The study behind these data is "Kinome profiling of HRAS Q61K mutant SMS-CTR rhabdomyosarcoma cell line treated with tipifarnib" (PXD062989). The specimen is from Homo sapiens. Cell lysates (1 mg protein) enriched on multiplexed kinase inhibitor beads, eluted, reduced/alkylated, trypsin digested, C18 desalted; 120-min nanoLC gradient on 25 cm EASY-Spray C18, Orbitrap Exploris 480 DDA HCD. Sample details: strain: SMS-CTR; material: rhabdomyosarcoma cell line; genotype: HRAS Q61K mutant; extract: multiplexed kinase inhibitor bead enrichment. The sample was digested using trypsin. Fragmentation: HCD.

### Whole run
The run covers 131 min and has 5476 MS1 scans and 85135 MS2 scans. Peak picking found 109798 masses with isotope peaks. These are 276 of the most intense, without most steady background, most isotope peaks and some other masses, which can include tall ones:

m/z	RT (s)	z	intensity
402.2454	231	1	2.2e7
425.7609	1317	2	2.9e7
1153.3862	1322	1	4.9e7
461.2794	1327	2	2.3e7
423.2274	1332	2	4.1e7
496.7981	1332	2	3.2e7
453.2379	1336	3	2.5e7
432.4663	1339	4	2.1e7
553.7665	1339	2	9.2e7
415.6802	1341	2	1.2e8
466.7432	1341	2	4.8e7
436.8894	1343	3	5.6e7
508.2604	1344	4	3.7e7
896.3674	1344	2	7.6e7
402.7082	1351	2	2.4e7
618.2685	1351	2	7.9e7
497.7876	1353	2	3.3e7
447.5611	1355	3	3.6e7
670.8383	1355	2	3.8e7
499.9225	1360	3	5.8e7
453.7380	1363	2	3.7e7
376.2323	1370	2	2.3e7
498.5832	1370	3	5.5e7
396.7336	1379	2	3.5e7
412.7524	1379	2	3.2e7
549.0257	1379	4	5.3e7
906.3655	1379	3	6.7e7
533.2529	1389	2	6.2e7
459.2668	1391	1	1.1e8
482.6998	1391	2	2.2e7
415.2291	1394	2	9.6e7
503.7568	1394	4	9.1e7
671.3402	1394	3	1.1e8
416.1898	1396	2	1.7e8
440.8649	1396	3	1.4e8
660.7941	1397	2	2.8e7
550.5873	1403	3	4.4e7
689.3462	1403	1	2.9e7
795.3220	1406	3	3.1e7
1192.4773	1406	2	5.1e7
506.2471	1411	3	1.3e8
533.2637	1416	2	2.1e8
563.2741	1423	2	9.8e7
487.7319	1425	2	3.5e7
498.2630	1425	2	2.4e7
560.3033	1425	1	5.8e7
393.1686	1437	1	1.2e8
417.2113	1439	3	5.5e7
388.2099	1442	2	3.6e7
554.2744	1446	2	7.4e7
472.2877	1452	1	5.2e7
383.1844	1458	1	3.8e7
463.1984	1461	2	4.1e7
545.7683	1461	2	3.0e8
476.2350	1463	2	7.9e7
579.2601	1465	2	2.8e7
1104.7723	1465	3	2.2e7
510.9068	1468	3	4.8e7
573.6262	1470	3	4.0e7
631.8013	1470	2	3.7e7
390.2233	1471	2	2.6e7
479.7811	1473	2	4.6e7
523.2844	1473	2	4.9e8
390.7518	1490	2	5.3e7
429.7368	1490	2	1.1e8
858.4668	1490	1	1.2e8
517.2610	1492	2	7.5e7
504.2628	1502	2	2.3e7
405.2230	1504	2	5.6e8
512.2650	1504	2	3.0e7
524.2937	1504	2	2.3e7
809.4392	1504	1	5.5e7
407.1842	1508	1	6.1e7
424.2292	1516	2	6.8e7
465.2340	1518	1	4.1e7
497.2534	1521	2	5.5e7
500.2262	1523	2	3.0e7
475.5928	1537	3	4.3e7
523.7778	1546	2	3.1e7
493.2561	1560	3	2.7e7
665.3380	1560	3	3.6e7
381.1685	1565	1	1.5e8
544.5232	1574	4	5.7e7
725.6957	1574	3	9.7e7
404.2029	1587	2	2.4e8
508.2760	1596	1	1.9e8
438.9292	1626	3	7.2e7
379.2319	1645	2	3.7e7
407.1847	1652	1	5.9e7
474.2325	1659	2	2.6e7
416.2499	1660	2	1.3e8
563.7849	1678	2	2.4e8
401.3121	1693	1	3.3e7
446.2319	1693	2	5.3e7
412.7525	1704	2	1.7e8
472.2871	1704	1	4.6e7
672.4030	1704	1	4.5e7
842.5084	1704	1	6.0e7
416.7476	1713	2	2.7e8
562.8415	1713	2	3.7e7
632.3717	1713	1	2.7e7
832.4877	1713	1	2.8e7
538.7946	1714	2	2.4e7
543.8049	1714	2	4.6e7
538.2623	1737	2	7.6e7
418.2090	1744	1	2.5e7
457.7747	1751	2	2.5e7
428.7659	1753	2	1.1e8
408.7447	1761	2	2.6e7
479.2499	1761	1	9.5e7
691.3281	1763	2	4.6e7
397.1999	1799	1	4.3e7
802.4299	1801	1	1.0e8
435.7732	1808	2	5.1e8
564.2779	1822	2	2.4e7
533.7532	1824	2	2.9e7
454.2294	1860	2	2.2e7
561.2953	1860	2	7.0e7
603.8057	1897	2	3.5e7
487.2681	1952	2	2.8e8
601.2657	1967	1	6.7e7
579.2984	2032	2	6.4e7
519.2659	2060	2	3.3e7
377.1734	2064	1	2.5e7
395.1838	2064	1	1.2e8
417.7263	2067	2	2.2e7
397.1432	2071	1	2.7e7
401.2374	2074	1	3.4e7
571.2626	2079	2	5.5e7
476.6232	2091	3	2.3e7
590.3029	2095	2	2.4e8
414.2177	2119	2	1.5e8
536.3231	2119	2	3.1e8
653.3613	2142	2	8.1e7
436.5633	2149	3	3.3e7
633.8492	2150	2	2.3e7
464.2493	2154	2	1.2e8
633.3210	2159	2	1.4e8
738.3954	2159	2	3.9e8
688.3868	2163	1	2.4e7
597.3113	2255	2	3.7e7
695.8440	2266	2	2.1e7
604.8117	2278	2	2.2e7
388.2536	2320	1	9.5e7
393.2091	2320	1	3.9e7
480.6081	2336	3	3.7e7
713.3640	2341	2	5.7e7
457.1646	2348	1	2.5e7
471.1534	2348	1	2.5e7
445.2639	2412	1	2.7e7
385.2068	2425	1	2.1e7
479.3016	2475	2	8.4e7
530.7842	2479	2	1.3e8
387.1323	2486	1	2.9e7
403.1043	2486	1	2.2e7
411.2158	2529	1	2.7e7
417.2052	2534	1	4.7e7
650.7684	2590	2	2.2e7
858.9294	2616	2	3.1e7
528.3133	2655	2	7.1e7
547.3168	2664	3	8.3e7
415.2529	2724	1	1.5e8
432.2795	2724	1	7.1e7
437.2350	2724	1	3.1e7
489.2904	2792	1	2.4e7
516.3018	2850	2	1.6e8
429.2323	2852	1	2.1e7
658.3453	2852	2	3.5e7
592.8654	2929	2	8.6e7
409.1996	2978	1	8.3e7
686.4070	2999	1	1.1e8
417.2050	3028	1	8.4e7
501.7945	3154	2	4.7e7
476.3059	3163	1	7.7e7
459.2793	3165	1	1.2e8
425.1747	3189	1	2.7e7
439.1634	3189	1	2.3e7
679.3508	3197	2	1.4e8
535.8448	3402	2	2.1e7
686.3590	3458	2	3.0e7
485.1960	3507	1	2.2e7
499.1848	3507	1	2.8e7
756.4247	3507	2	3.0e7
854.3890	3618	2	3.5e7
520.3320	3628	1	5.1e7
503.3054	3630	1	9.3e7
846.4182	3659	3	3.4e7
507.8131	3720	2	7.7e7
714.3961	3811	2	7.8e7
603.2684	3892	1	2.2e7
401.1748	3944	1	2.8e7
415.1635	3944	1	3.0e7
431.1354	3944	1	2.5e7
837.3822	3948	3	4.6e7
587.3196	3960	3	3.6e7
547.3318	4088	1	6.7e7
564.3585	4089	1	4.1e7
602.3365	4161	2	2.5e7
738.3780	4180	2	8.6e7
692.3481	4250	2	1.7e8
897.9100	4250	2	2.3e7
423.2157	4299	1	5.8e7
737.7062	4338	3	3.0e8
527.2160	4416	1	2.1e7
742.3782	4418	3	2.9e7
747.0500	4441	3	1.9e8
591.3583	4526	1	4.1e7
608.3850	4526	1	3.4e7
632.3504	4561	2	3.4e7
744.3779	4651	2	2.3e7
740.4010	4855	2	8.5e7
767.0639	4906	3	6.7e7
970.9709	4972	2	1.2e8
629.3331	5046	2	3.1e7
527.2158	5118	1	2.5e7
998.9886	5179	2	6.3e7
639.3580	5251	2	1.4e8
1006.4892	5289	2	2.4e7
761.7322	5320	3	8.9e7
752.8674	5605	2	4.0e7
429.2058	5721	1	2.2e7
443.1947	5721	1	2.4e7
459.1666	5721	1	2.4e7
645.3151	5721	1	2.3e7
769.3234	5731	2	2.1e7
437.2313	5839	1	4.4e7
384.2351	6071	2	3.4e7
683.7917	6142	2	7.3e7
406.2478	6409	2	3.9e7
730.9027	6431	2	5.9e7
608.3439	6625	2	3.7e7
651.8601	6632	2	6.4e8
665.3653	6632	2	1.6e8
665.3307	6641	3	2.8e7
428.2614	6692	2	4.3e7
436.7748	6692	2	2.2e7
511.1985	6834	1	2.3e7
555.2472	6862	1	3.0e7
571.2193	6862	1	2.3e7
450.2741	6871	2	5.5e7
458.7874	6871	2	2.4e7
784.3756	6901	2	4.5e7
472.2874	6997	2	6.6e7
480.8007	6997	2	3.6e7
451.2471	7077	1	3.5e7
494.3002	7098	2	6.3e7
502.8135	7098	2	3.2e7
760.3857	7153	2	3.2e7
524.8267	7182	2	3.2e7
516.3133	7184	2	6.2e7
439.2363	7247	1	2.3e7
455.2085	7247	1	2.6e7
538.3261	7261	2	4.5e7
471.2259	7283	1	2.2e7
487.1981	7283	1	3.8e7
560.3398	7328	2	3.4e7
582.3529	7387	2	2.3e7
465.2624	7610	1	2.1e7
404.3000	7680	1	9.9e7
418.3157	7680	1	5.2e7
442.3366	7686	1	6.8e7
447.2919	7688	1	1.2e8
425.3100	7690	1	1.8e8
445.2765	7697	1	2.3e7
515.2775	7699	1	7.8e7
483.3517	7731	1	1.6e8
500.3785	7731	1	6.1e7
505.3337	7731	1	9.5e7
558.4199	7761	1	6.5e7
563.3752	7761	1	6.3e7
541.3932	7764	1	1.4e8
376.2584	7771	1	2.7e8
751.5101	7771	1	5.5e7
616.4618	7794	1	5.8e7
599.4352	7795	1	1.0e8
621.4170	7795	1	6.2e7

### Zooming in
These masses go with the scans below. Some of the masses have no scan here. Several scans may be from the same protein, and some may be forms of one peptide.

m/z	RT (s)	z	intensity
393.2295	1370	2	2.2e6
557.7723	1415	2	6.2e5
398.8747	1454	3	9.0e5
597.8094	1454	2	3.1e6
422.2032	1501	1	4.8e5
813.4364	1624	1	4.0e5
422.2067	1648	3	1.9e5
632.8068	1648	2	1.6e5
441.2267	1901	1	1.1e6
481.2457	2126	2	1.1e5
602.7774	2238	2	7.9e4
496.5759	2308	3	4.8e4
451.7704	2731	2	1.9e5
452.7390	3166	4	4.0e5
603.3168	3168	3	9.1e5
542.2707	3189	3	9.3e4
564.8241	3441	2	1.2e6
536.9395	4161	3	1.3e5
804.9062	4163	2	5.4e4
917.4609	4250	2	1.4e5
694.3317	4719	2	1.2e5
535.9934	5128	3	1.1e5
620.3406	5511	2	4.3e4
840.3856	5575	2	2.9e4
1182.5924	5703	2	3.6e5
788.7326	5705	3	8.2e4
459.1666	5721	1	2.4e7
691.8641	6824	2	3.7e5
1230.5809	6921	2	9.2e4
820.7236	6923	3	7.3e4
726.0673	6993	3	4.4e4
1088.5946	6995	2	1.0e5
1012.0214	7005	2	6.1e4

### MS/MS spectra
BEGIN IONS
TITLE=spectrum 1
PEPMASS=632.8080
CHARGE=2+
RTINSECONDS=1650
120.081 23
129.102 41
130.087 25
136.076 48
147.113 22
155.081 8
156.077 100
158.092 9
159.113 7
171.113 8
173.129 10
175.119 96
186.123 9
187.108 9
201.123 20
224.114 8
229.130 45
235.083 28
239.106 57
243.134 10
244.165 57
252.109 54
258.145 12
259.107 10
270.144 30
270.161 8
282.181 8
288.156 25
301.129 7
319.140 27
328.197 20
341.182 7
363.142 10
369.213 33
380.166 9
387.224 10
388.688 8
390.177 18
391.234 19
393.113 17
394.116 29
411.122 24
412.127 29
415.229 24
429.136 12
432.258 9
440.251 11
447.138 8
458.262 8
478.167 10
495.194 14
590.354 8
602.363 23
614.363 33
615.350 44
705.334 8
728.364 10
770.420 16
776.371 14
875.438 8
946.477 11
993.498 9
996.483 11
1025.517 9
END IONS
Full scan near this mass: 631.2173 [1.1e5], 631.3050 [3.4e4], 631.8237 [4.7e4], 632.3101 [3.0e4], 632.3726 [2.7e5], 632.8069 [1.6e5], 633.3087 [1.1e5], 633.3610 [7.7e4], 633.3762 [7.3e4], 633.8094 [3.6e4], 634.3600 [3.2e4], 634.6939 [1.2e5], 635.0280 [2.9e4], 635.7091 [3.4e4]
Leading candidate: NHQDPLAVAYH 99%
Annotation: y1 +H at 156.077 | y2 +Y at 319.140 | y3 +A at 390.177 | y7 at 770.420 | b2 +NH at 252.109 | b3 +Q at 380.166 | b4 +D at 495.194 | b6 +PL at 705.334 | b7 +A at 776.371 | b7²⁺ at 388.688 | b8 +V at 875.438 | b9 +A at 946.477 | y2-H2O at 301.129 | y9-NH3 at 996.483 | b2-NH3 at 235.083 | b3-NH3 at 363.142 | b4-NH3 at 478.167 | a2 at 224.114 | int(PLA) at 282.181 | int(PLAVAY) at 615.350 | immonium Y at 136.076

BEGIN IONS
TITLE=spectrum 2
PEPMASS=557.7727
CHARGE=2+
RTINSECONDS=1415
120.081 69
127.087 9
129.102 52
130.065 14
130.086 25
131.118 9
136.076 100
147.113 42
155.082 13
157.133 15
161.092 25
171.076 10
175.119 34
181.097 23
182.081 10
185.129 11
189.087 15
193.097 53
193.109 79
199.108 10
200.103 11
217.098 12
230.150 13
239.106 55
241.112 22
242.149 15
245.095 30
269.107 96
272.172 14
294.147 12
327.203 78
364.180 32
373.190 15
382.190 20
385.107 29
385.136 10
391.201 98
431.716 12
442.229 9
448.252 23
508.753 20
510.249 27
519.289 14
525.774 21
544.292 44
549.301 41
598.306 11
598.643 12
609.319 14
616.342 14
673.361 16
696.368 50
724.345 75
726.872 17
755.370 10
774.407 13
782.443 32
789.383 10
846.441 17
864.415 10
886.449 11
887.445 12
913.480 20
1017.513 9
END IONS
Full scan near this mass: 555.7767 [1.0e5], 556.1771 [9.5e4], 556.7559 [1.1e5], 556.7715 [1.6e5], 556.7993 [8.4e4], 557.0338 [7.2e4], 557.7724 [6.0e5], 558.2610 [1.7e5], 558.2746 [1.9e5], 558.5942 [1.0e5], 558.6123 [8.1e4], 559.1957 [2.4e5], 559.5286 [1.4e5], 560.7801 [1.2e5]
Leading candidate: HMLQVDPM(+15.99)K 99%
Annotation: y1 +K at 147.113 | y2 +M(+15.99) at 294.147 | y3 +P at 391.201 | y7 at 846.441 | b2 +HM at 269.107 | b3 +L at 382.190 | b4 +Q at 510.249 | b5 +V at 609.319 | b6 +D at 724.345 | y1-H2O at 129.102 | y1-NH3 at 130.086 | y2-CH4SO at 230.150 | y3-CH4SO at 327.203 | y3-H2O at 373.190 | y4-CH4SO at 442.229 | y7-CH4SO at 782.443 | y8-CH4SO at 913.480 | b3-H2O at 364.180 | a2 at 241.112 | precursor-CH4SO²⁺ at 525.774

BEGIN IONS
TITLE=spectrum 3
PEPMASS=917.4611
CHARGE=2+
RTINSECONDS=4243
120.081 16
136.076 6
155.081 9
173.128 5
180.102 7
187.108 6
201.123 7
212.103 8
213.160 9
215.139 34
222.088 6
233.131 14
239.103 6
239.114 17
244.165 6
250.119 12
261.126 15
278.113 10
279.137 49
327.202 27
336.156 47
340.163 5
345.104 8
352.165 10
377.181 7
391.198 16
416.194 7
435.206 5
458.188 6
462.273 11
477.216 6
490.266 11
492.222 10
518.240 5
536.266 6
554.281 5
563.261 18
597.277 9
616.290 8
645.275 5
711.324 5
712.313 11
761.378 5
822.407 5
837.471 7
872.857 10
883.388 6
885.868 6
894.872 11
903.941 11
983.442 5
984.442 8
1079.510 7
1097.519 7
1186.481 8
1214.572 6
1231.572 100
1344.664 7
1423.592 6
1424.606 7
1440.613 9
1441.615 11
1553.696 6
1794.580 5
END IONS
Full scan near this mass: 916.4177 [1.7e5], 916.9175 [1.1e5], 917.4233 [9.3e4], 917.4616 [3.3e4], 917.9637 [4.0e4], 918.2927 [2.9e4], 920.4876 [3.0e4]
Leading candidate: IVNYLPQNMTQDELR 75%
Annotation: y6 at 761.378 | y10 at 1231.572 | y10²⁺ at 616.290 | y11 +L at 1344.664 | b2 +IV at 213.160 | b3 +N at 327.202 | b4 +Y at 490.266 | a4 at 462.273 | int(PQN) at 340.163 | int(VNY) at 377.181 | int(NYL) at 391.198 | immonium Y at 136.076

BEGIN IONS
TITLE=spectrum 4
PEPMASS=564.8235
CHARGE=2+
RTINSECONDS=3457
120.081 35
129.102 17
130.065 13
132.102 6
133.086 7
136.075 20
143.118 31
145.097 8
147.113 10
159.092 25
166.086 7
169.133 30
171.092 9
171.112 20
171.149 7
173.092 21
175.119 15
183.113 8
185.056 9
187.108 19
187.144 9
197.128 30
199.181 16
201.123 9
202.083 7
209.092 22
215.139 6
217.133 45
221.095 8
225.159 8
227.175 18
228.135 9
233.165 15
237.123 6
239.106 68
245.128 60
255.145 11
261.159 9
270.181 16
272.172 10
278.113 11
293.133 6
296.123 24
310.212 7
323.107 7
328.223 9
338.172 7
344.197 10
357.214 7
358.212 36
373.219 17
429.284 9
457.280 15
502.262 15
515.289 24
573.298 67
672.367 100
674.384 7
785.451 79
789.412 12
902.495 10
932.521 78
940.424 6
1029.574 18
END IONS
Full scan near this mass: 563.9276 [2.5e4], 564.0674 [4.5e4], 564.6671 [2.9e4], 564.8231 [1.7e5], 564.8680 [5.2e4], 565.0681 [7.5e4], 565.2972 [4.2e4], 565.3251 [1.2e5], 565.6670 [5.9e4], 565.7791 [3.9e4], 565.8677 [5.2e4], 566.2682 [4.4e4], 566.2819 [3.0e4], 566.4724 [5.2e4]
Leading candidate: VPFLVAETPR 99%
Annotation: y1 +R at 175.119 | y2 +P at 272.172 | y3 +T at 373.219 | y4 +E at 502.262 | y5 +A at 573.298 | y6 +V at 672.367 | y7 +L at 785.451 | y8 +F at 932.521 | y9 +P at 1029.574 | y9²⁺ at 515.289 | b2 +VP at 197.128 | b3 +F at 344.197 | b4 +L at 457.280 | y2-NH3 at 255.145 | a2 at 169.133 | a4 at 429.284 | int(VA-CO) at 143.118 | int(VA) at 171.112 | int(PF-CO) at 217.133 | int(FL-CO) at 233.165 | int(PF) at 245.128 | int(FL) at 261.159 | int(PFL) at 358.212 | immonium F at 120.081
Likely also present: GGILDTAIVDR (2+, m/z 565.31): b3 at 228.135 | y6 at 674.384 | y7 at 789.412 | y8 at 902.495

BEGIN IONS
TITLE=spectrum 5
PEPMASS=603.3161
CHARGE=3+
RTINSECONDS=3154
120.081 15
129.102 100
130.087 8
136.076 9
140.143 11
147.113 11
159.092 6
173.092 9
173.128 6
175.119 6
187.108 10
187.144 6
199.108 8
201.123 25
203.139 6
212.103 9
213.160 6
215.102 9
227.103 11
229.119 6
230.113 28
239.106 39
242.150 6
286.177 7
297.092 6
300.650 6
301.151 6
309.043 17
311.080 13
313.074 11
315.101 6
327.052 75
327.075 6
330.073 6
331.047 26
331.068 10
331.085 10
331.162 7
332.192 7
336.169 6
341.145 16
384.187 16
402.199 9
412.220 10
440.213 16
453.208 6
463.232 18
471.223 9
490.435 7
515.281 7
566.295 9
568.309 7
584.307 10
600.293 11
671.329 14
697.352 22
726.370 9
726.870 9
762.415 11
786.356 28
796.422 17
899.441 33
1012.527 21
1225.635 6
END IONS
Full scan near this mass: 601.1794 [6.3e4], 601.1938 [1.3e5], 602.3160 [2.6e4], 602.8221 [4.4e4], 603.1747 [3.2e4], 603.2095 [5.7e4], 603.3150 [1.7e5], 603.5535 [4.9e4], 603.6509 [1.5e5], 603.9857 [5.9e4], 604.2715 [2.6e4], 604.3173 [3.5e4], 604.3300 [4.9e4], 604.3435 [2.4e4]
Leading candidate: DLKPENVLLDAHMNAK 99%
Annotation: y1 +K at 147.113 | y3 +NA at 332.192 | y4 +M at 463.232 | y5 +H at 600.293 | y5²⁺ at 300.650 | y6 +A at 671.329 | y6²⁺ at 336.169 | y7 +D at 786.356 | y8 +L at 899.441 | y9 +L at 1012.527 | y11 +NV at 1225.635 | y13²⁺ +PE at 726.370 | b2 +DL at 229.119 | b6 at 697.352 | b7 +V at 796.422 | y1-H2O at 129.102 | y1-NH3 at 130.087 | a2 at 201.123 | int(PEN) at 341.145 | int(PENV) at 440.213 | y13²⁺ M+1 at 726.870

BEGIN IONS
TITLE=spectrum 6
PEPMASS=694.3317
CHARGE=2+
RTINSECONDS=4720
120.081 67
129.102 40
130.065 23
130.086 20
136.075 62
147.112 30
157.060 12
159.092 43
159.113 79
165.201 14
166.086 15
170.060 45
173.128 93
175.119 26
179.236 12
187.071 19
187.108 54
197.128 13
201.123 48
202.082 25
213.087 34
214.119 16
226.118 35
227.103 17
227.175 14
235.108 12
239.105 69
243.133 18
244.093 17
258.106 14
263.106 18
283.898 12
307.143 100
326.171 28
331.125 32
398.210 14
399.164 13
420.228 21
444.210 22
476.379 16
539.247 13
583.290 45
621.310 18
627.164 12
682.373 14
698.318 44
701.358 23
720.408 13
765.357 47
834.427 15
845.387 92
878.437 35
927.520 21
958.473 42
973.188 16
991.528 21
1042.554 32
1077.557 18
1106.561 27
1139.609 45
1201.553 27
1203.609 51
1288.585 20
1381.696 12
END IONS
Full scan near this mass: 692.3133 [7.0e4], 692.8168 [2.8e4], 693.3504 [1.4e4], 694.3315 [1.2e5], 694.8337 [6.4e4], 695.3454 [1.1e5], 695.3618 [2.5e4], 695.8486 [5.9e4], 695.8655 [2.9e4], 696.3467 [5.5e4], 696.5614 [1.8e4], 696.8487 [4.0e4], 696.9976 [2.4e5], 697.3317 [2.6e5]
Leading candidate: VSGGELFDYIC(+57.02)K 99%
Annotation: y1 +K at 147.112 | y2 +C(+57.02) at 307.143 | y3 +I at 420.228 | y4 +Y at 583.290 | y5 +D at 698.318 | y6 +F at 845.387 | y7 +L at 958.473 | y10 +GGE at 1201.553 | y11 +S at 1288.585 | b2 +VS at 187.108 | y1-H2O at 129.102 | y1-NH3 at 130.086 | b3-H2O at 226.118 | a2 at 159.113 | int(SGG) at 202.082 | int(GGE) at 244.093 | int(SGGE) at 331.125 | int(LFDY) at 539.247 | immonium F at 120.081 | immonium Y at 136.075

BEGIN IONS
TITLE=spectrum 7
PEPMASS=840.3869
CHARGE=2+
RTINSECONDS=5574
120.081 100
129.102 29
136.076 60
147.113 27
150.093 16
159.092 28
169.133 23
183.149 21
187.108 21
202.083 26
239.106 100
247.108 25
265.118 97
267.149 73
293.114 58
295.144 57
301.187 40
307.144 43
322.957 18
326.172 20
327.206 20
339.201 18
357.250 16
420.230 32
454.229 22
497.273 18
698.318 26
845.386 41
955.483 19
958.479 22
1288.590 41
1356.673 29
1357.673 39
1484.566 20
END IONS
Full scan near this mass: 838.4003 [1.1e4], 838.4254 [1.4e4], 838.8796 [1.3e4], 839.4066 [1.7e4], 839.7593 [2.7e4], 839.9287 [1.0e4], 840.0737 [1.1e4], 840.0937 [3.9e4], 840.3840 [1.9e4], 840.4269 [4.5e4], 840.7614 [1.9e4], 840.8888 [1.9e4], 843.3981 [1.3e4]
Against scan 6, the neutral mass is about 292.11 Da heavier. Recurring here: scan 6's y1, y2, y3, y5, y6, y7 and y11.
Leading candidate: EYVSGGELFDYIC(+57.02)K 99%
Annotation: y1 +K at 147.113 | y2 +C(+57.02) at 307.144 | y3 +I at 420.230 | y5 +DY at 698.318 | y6 +F at 845.386 | y7 +L at 958.479 | y11 at 1288.590 | b2 +EY at 293.114 | y1-H2O at 129.102 | a2 at 265.118 | int(VS) at 187.108 | int(SGG) at 202.083 | immonium F at 120.081 | immonium Y at 136.076

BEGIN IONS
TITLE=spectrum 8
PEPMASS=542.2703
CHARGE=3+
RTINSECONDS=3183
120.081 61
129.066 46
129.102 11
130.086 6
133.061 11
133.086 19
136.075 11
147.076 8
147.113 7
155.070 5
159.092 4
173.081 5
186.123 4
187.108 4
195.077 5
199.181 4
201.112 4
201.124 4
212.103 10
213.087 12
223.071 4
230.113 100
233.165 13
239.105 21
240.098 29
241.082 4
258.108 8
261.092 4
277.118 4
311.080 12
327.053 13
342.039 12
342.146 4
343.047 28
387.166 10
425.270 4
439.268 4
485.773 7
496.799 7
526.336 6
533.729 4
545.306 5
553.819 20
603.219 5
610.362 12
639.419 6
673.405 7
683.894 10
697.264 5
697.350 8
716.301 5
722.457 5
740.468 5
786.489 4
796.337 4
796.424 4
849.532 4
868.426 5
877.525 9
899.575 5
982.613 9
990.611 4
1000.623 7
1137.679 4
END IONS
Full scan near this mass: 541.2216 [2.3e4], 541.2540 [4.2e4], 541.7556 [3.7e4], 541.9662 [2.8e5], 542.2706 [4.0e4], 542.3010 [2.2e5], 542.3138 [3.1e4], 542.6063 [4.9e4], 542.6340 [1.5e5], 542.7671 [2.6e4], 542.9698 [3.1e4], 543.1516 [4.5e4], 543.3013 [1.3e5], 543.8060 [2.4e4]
Compared with scan 5, this peptide measures about 183.14 Da lighter. Recurring here: that scan's b6 and b7. Shifted by that mass: scan 5's y7 to 603.219 (y5 here), y8 to 716.301 (y6 here).
Leading candidate: DLKPENVLLDAHM(+15.99)N 65%
Annotation: y1 +N at 133.061 | y5 at 603.219 | y6 +L at 716.301 | b6 at 697.350 | b7 +V at 796.424 | a2 at 201.124

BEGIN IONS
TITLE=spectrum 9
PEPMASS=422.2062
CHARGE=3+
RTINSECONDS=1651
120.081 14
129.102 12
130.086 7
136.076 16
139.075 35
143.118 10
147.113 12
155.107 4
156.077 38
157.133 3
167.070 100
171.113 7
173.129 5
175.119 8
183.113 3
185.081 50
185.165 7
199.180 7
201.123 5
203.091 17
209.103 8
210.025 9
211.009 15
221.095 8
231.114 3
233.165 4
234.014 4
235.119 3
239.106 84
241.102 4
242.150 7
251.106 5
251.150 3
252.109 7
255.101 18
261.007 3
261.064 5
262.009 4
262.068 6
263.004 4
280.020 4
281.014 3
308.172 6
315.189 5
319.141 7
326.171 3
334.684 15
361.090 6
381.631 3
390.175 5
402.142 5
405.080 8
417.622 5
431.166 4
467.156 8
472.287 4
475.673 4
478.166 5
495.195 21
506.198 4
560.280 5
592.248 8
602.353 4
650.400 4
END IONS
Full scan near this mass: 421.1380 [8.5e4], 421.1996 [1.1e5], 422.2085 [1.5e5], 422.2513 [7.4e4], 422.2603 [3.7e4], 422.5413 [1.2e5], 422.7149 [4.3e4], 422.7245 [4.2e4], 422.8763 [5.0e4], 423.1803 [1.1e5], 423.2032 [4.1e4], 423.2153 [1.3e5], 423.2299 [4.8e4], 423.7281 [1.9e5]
Same neutral mass as scan 1, at another charge and at about the same time. Recurring here: scan 1's b2, b4, y1, y2 and y3.
Leading candidate: NHQDPLAVAYH 99%
Annotation: y1 +H at 156.077 | y2 +Y at 319.141 | y3 +A at 390.175 | y5 +AV at 560.280 | b2 +NH at 252.109 | b4 +QD at 495.195 | b5 +P at 592.248 | b4-NH3 at 478.166 | immonium Y at 136.076

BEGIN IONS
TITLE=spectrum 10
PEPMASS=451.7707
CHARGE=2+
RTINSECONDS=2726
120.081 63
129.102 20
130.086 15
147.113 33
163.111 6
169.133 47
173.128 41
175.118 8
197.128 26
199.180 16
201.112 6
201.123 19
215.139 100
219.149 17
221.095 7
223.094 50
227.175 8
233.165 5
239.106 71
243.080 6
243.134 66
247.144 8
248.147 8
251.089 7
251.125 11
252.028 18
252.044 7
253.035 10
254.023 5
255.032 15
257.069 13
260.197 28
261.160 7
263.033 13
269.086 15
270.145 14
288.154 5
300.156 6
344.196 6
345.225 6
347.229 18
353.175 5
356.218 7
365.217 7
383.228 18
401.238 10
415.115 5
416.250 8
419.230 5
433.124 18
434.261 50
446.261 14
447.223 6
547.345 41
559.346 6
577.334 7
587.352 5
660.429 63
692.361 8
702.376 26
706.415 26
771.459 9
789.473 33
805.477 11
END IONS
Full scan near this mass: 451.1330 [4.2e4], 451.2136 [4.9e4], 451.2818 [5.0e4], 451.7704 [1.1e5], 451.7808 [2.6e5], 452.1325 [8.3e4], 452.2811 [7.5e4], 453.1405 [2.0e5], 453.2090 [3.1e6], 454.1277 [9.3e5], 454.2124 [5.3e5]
Leading candidate: VPFLDALK 98%
Annotation: y1 +K at 147.113 | y2 +L at 260.197 | y4 +DA at 446.261 | y5 +L at 559.346 | y6 +F at 706.415 | b2 +VP at 197.128 | b3 +F at 344.196 | y1-H2O at 129.102 | y1-NH3 at 130.086 | a2 at 169.133 | int(LDA) at 300.156 | int(FLDA) at 447.223 | immonium F at 120.081

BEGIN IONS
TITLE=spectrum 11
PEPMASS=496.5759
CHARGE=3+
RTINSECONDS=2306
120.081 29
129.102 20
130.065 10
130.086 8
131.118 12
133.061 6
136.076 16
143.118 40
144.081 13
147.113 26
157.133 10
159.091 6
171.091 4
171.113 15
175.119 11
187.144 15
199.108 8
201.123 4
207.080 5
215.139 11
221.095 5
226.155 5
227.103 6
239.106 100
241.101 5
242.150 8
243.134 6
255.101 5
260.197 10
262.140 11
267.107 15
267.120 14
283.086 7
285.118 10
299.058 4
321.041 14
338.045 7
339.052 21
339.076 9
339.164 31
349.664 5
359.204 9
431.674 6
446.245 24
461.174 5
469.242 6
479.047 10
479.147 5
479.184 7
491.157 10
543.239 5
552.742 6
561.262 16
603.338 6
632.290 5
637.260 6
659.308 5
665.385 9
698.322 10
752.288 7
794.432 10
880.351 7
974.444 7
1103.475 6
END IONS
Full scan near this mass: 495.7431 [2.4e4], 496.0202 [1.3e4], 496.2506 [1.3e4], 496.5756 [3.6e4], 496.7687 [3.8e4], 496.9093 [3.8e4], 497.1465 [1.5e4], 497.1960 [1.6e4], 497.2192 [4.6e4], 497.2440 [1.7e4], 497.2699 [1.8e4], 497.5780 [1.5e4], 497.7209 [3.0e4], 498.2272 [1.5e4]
Leading candidate: GLTLEFEHSDSPR 95%
Annotation: y1 +R at 175.119 | y3 +SP at 359.204 | y5 +SD at 561.262 | y6 +H at 698.322 | y6²⁺ at 349.664 | y9 +EFE at 1103.475 | y11²⁺ +TL at 659.308 | b2 +GL at 171.113 | y9-H2O²⁺ at 543.239 | a2 at 143.118 | immonium F at 120.081

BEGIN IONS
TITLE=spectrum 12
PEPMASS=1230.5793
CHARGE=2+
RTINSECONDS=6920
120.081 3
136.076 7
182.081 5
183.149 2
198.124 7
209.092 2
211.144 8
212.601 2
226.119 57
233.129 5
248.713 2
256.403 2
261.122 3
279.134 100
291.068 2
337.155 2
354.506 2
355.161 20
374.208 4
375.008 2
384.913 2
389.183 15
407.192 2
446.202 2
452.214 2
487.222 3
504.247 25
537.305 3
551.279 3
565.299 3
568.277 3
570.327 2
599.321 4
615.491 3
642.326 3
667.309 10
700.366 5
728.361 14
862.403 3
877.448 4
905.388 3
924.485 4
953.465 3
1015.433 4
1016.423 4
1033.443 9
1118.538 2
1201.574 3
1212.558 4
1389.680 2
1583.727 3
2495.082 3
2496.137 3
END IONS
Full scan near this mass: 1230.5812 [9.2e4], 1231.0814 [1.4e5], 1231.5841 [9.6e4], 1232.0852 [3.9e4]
Leading candidate: FGYGYGPYQPVPEQPLYPQPY 90%
Annotation: y1 +Y at 182.081 | y2 +P at 279.134 | y3 +Q at 407.192 | y4 +P at 504.247 | y5 +Y at 667.309 | y7 +PL at 877.448 | b8 at 905.388 | b9 +Q at 1033.443 | b14 at 1583.727 | y2-H2O at 261.122 | y3-H2O at 389.183 | y4-NH3 at 487.222 | b9-H2O at 1015.433 | b9-NH3 at 1016.423 | int(PL-CO) at 183.149 | int(QP-CO) at 198.124 | int(PL) at 211.144 | int(QP) at 226.119 | int(PEQ) at 355.161 | int(PLY) at 374.208 | int(GPYQ) at 446.202 | int(PEQP) at 452.214 | int(PVPEQ) at 551.279 | int(PEQPL) at 565.299 | int(PLYPQ) at 599.321 | int(PEQPLY) at 728.361 | immonium F at 120.081 | immonium Y at 136.076

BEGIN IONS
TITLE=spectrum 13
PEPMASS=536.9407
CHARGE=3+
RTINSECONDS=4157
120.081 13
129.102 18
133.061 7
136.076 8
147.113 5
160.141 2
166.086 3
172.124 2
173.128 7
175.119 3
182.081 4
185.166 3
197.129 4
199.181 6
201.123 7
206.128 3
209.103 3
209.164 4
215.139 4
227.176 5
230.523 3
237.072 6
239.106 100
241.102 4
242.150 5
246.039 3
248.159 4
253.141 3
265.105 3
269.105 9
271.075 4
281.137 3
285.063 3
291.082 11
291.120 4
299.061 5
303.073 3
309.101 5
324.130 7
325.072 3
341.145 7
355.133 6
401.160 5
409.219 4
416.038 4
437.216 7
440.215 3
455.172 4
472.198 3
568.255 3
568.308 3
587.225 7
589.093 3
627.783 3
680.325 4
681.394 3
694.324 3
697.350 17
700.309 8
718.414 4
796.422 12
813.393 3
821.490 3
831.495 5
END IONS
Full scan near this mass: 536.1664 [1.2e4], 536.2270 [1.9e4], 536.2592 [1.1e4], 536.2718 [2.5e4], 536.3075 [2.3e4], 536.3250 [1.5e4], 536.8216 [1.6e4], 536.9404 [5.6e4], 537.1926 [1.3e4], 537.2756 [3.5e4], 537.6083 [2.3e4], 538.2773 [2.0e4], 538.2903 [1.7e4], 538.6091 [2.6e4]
Compared with scan 5, this peptide measures about 199.13 Da lighter. Shared peaks include scan 5's b6 and b7. Shifted by that mass: scan 5's y3 to 133.061 (y1 here), y5 to 401.160 (y3 here), y6 to 472.198 (y4 here), y7 to 587.225 (y5 here), y8 to 700.309 (y6 here).
Leading candidate: DLKPENVLLDAHMN 99%
Annotation: y1 +N at 133.061 | y3 +HM at 401.160 | y4 +A at 472.198 | y5 +D at 587.225 | y6 +L at 700.309 | y7 +L at 813.393 | b6 at 697.350 | b7 +V at 796.422 | y4-NH3 at 455.172 | b6-NH3 at 680.325 | a2 at 201.123

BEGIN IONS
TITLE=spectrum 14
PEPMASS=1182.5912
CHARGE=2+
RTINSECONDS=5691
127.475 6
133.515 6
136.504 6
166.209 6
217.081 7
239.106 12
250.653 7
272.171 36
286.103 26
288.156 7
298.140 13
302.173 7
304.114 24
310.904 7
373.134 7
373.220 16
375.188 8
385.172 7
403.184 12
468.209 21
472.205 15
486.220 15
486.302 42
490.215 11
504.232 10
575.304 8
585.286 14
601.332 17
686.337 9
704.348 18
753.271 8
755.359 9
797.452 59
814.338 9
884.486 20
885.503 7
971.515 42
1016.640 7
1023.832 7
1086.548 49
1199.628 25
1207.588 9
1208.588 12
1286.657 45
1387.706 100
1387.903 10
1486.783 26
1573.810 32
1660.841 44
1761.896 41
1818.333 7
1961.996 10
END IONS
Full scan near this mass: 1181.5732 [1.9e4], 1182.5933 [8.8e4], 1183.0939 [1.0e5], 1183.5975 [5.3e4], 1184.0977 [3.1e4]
Leading candidate: SSEVSLTSSVTSLDSSPVDLTPR 99%
Annotation: y2 +PR at 272.171 | y3 +T at 373.220 | y4 +L at 486.302 | y5 +D at 601.332 | y7 +PV at 797.452 | y8 +S at 884.486 | y9 +S at 971.515 | y10 +D at 1086.548 | y11 +L at 1199.628 | y12 +S at 1286.657 | y13 +T at 1387.706 | y14 +V at 1486.783 | y15 +S at 1573.810 | y16 +S at 1660.841 | y17 +T at 1761.896 | y19 +SL at 1961.996 | b3 +SSE at 304.114 | b4 +V at 403.184 | b5 +S at 490.215 | b7 +LT at 704.348 | b3-H2O at 286.103 | b4-H2O at 385.172 | b5-H2O at 472.205 | b6-H2O at 585.286 | b7-H2O at 686.337 | a4 at 375.188 | int(SE) at 217.081 | int(SVT) at 288.156 | int(SLT) at 302.173

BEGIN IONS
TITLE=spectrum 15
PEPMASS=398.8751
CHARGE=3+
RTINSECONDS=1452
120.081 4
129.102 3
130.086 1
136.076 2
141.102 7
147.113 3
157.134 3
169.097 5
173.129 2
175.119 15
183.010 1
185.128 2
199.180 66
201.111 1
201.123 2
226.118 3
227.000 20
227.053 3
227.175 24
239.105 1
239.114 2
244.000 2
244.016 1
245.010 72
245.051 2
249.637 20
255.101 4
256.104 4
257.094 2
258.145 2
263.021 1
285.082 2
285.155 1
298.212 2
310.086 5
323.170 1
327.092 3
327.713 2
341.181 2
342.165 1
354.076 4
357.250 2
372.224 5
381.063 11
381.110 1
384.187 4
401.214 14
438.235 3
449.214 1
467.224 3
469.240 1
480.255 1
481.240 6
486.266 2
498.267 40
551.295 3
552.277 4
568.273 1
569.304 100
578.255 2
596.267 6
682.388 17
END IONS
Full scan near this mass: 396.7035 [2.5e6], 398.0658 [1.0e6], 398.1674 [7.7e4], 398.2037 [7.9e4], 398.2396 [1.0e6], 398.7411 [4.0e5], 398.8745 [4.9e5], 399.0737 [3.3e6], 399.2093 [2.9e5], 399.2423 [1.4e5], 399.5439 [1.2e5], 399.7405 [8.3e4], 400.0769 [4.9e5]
Leading candidate: HTLDELNPQK 90%
Annotation: y1 +K at 147.113 | y3 +PQ at 372.224 | y4 +N at 486.266 | b2 +HT at 239.114 | b4 +LD at 467.224 | b5 +E at 596.267 | y1-H2O at 129.102 | y1-NH3 at 130.086 | y2-NH3 at 258.145 | y4-NH3 at 469.240 | b4-H2O at 449.214 | b5-H2O at 578.255 | a5 at 568.273

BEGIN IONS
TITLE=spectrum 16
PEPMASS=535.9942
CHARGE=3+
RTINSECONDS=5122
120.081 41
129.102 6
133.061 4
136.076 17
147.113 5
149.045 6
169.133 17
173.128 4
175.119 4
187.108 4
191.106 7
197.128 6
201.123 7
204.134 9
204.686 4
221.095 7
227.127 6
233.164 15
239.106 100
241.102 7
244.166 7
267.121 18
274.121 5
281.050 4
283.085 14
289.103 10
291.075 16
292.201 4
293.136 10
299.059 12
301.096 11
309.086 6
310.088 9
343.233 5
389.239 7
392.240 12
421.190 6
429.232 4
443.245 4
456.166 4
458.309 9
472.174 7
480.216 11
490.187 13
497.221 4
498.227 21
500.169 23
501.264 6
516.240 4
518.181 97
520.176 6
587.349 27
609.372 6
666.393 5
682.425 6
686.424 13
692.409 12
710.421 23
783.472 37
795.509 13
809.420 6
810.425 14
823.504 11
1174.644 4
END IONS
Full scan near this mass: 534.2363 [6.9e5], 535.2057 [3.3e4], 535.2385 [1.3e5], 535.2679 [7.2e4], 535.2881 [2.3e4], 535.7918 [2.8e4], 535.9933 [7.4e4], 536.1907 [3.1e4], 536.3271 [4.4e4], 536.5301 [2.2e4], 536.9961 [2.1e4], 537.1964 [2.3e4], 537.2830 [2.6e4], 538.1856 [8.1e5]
Leading candidate: LRPLETLPVEGLIR 99%
Annotation: y1 +R at 175.119 | y4 +GLI at 458.309 | y5 +E at 587.349 | y6 +V at 686.424 | y7 +P at 783.472 | y7²⁺ at 392.240 | b5 at 609.372 | b6 +T at 710.421 | b7 +L at 823.504 | b6-H2O at 692.409 | a6 at 682.425 | a7 at 795.509

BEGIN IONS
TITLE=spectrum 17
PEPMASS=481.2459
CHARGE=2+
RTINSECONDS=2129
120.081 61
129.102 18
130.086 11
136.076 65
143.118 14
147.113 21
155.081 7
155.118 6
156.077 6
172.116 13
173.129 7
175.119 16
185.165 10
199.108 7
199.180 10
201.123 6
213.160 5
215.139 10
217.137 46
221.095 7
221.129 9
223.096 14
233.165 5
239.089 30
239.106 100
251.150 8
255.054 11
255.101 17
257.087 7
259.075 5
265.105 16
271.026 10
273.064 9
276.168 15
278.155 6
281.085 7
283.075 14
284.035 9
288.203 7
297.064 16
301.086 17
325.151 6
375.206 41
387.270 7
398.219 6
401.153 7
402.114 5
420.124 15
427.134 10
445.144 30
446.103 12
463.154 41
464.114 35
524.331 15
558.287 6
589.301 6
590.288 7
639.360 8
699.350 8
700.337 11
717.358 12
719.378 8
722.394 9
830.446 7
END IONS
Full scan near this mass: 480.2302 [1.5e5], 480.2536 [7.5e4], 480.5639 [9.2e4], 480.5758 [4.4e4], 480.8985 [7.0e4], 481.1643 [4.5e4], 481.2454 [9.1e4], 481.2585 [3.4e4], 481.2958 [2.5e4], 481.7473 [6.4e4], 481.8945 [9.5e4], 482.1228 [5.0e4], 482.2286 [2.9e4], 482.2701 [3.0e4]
Leading candidate: MLQVDPMK 99%
Annotation: y1 +K at 147.113 | y2 +M at 278.155 | y3 +P at 375.206 | y5 +VD at 589.301 | y6 +Q at 717.358 | y7 +L at 830.446 | y1-H2O at 129.102 | y1-NH3 at 130.086 | y6-H2O at 699.350 | y6-NH3 at 700.337 | a2 at 217.137

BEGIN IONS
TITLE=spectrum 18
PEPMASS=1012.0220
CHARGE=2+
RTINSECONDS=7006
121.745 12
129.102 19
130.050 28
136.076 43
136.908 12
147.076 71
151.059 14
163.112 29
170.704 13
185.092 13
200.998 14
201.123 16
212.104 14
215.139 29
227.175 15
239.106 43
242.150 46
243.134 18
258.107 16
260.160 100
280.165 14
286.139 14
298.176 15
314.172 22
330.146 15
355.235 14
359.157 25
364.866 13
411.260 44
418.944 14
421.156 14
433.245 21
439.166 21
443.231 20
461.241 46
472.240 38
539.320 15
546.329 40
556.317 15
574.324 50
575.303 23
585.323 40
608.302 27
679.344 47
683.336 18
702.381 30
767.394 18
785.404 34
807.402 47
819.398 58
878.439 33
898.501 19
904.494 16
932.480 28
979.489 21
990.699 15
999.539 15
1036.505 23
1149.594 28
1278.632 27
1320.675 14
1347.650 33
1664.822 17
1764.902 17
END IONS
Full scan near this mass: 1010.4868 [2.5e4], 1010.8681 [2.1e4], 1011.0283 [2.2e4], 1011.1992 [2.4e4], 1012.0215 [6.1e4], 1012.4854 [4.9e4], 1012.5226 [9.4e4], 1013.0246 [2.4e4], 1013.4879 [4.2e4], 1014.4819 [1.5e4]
Leading candidate: HEDLLAQATGIESLEGVLQ 99%
Annotation: y1 +Q at 147.076 | y2 +L at 260.160 | b5 at 608.302 | b6 +A at 679.344 | b7 +Q at 807.402 | b8 +A at 878.439 | b9 +T at 979.489 | b10 +G at 1036.505 | b11 +I at 1149.594 | b11²⁺ at 575.303 | b12 +E at 1278.632 | b13²⁺ +S at 683.336 | b16 +LEG at 1664.822 | y1-NH3 at 130.050 | y2-H2O at 242.150 | y2-NH3 at 243.134 | b13-H2O at 1347.650 | int(EGV) at 286.139

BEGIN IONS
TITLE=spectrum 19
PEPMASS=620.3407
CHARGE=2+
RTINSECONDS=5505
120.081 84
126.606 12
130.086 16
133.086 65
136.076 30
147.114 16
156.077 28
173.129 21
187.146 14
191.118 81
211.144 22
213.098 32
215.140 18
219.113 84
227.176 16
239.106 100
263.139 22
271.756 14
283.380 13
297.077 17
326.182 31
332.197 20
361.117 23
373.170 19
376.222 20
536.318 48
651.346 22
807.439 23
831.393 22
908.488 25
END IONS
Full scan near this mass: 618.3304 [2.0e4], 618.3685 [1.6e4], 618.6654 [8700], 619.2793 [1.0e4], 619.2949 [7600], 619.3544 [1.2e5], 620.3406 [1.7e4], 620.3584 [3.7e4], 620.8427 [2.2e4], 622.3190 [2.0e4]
Leading candidate: AFLTGVDPILGH 99%
Annotation: y1 +H at 156.077 | y2 +G at 213.098 | y3 +L at 326.182 | y5 +PI at 536.318 | y6 +D at 651.346 | y8 +GV at 807.439 | y9 +T at 908.488 | b2 +AF at 219.113 | b3 +L at 332.197 | a2 at 191.118 | int(LT-CO) at 187.146 | int(PI) at 211.144 | int(LT) at 215.140 | int(IL) at 227.176 | int(TGVD) at 373.170 | immonium F at 120.081

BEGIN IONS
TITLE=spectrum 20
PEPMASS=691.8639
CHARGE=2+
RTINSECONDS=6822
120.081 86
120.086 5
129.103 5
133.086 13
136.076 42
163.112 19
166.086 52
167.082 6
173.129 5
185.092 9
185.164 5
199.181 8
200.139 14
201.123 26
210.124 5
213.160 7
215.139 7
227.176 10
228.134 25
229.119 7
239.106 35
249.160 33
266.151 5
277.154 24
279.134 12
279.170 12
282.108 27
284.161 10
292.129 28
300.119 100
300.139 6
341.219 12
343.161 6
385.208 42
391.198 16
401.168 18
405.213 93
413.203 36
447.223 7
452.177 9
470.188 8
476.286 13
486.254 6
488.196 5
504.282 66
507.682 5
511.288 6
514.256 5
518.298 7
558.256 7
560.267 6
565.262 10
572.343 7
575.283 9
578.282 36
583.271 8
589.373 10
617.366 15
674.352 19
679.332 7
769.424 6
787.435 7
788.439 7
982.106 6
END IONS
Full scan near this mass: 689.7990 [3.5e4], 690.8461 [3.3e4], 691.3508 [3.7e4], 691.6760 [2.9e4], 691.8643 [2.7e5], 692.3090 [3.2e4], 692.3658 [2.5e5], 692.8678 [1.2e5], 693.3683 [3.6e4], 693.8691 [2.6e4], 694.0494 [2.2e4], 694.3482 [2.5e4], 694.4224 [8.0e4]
Leading candidate: LYQVISTPSDIF 99%
Annotation: y1 +F at 166.086 | y2 +I at 279.170 | y5 +PSD at 578.282 | y6 +T at 679.332 | b2 +LY at 277.154 | b3 +Q at 405.213 | b4 +V at 504.282 | b5 +I at 617.366 | y5-H2O at 560.267 | b7-H2O at 787.435 | a2 at 249.160 | a4 at 476.286 | a5 at 589.373 | int(PS-H2O) at 167.082 | int(IS-CO) at 173.129 | int(PS) at 185.092 | int(VI-CO) at 185.164 | int(QV-CO) at 200.139 | int(IS) at 201.123 | int(VI) at 213.160 | int(QV) at 228.134 | int(DI) at 229.119 | int(PSD-H2O) at 282.108 | int(YQ) at 292.129 | int(PSD) at 300.119 | int(QVI) at 341.219 | int(YQV) at 391.198 | int(TPSD) at 401.168 | int(PSDI) at 413.203 | immonium F at 120.081 | immonium Y at 136.076 | b7-H2O M+1 at 788.439

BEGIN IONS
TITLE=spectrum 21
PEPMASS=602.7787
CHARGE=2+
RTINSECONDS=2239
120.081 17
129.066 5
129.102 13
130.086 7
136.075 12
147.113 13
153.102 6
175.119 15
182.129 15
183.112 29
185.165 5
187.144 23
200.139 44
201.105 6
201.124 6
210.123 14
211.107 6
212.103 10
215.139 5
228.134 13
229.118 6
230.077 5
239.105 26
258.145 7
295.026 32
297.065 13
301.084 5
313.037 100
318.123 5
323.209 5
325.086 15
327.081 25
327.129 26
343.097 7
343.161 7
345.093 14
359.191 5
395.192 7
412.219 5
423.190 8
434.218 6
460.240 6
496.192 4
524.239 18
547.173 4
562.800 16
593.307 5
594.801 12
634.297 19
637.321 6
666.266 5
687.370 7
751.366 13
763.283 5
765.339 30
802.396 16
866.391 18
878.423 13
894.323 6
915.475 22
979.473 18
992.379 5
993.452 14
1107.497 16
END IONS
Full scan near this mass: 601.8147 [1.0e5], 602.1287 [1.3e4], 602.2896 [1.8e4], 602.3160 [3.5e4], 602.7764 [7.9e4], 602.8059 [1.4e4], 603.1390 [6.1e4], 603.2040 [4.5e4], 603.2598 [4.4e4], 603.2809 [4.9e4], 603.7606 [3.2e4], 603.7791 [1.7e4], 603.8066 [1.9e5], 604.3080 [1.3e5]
Leading candidate: PNDIMAEVC(+57.02)R 99%
Annotation: y1 +R at 175.119 | y3 +VC(+57.02) at 434.218 | y5 +AE at 634.297 | y6 +M at 765.339 | y7 +I at 878.423 | y8 +D at 993.452 | y9 +N at 1107.497 | b2 +PN at 212.103 | b3 +D at 327.129 | y2-NH3 at 318.123 | b4-NH3 at 423.190

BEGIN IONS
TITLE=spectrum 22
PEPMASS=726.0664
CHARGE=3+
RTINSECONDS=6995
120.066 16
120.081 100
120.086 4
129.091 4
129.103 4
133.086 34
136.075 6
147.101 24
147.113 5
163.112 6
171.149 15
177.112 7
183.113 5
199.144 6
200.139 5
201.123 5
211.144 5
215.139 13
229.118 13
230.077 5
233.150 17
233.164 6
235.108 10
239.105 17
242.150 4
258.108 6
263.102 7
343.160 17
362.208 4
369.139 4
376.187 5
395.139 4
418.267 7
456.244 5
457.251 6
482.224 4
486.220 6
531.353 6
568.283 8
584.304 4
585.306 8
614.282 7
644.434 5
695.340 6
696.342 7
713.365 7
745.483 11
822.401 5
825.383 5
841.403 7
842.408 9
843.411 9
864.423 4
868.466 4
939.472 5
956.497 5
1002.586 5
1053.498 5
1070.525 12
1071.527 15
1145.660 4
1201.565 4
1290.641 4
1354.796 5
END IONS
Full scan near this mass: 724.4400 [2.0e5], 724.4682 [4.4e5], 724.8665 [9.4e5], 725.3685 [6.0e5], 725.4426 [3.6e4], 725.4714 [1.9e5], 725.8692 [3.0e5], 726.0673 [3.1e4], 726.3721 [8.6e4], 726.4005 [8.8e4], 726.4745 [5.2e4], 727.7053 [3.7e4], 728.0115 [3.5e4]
Leading candidate: VVSSQSSFPLAAEQTIISALK 90%
Annotation: y1 +K at 147.113 | y4 +SAL at 418.267 | y5 +I at 531.353 | y6 +I at 644.434 | y7 +T at 745.483 | y9 +EQ at 1002.586 | y13 at 1354.796 | b2 +VV at 199.144 | b8 at 822.401 | y1-H2O at 129.103 | y4-NH3²⁺ at 201.123 | a2 at 171.149 | immonium F at 120.081

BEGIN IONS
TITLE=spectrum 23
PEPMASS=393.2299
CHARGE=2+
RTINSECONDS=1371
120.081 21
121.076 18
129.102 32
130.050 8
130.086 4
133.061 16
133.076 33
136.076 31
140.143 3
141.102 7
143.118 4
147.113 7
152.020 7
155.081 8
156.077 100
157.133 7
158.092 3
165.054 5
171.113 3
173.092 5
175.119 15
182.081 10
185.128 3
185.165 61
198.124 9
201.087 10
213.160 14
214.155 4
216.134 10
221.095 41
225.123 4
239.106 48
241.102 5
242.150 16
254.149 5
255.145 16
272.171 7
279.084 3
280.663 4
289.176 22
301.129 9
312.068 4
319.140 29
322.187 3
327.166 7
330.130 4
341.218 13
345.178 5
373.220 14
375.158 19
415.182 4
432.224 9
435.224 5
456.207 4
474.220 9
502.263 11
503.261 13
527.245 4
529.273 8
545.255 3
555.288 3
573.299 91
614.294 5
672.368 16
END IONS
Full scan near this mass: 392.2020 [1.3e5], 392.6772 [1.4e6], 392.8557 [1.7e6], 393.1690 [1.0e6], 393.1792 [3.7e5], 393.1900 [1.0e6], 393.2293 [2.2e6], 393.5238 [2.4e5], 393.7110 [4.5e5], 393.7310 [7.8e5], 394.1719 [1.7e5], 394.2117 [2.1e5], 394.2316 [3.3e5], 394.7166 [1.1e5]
Against scan 4, this peptide measures about 343.19 Da lighter. Shared peaks include scan 4's y1, y2, y3, y4, y5 and y6.
Leading candidate: LVAETPR 99%
Annotation: y1 +R at 175.119 | y2 +P at 272.171 | y3 +T at 373.220 | y4 +E at 502.263 | y5 +A at 573.299 | y6 +V at 672.368 | b2 +LV at 213.160 | y1-NH3 at 158.092 | y2-NH3 at 255.145 | y5-H2O at 555.288 | a2 at 185.165

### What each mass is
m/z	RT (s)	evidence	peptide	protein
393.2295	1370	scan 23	LVAETPR	PRKAA1 (or a close relative)
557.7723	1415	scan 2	HMLQVDPM(+15.99)K	PRKAA1
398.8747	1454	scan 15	HTLDELNPQK	PRKAA1
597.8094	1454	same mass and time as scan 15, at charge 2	HTLDELNPQK	PRKAA1
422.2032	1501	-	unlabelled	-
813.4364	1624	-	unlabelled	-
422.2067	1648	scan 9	NHQDPLAVAYH	PRKAA1
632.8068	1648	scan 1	NHQDPLAVAYH	PRKAA1
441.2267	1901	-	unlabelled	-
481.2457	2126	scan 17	MLQVDPMK	PRKAA1
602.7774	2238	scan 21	PNDIMAEVC(+57.02)R	PRKAA1
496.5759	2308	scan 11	GLTLEFEHSDSPR	INTS2
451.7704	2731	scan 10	VPFLDALK	INTS5
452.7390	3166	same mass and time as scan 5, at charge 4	DLKPENVLLDAHMNAK	PRKAA1 (or a close relative)
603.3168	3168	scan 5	DLKPENVLLDAHMNAK	PRKAA1 (or a close relative)
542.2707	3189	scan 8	DLKPENVLLDAHM(+15.99)N (uncertain)	PRKAA1 (or a close relative), if the peptide is right
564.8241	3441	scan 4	VPFLVAETPR	PRKAA1
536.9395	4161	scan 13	DLKPENVLLDAHMN	PRKAA1 (or a close relative)
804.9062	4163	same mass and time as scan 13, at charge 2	DLKPENVLLDAHMN	PRKAA1 (or a close relative)
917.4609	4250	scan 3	IVNYLPQNMTQDELR (uncertain)	ELAVL1, if the peptide is right
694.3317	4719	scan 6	VSGGELFDYIC(+57.02)K	PRKAA1 (or a close relative)
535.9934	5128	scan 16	LRPLETLPVEGLIR	DYNC1H1
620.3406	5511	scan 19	AFLTGVDPILGH	INTS5
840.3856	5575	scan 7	EYVSGGELFDYIC(+57.02)K	PRKAA1 (or a close relative)
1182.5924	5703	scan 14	SSEVSLTSSVTSLDSSPVDLTPR	PRKAA1
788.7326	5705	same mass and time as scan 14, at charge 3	SSEVSLTSSVTSLDSSPVDLTPR	PRKAA1
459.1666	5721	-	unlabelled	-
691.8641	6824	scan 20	LYQVISTPSDIF	PRKAA1
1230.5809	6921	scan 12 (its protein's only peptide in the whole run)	FGYGYGPYQPVPEQPLYPQPY	STATH (rests on one peptide)
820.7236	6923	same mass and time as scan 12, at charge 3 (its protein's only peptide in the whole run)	FGYGYGPYQPVPEQPLYPQPY	STATH (rests on one peptide)
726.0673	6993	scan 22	VVSSQSSFPLAAEQTIISALK	COG5
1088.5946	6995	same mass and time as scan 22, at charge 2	VVSSQSSFPLAAEQTIISALK	COG5
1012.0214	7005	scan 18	HEDLLAQATGIESLEGVLQ	COG5

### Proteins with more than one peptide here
- Scans 1, 2, 4, 5, 6, 7, 9, 13, 14, 15, 17, 20, 21 and 23: 13 peptides of 5'-AMP-activated protein kinase catalytic subunit alpha-1 (PRKAA1, Q13131). These scans cover residues 90-101, 105-118, 150-165, 258-266, 326-336, 375-384, 387-396, 417-426 and 516-538 of its 559 residues. 5 of the peptides could also come from a close relative. Scan 8 may belong here too.
- Scans 10 and 19: 2 peptides of Integrator complex subunit 5 (INTS5, Q6P9B9). These scans cover residues 37-48 and 471-478 of its 1019 residues.
- Scans 18 and 22: 2 peptides of Conserved oligomeric Golgi complex subunit 5 (COG5, Q9UP83). These scans cover residues 114-132 and 594-614 of its 860 residues.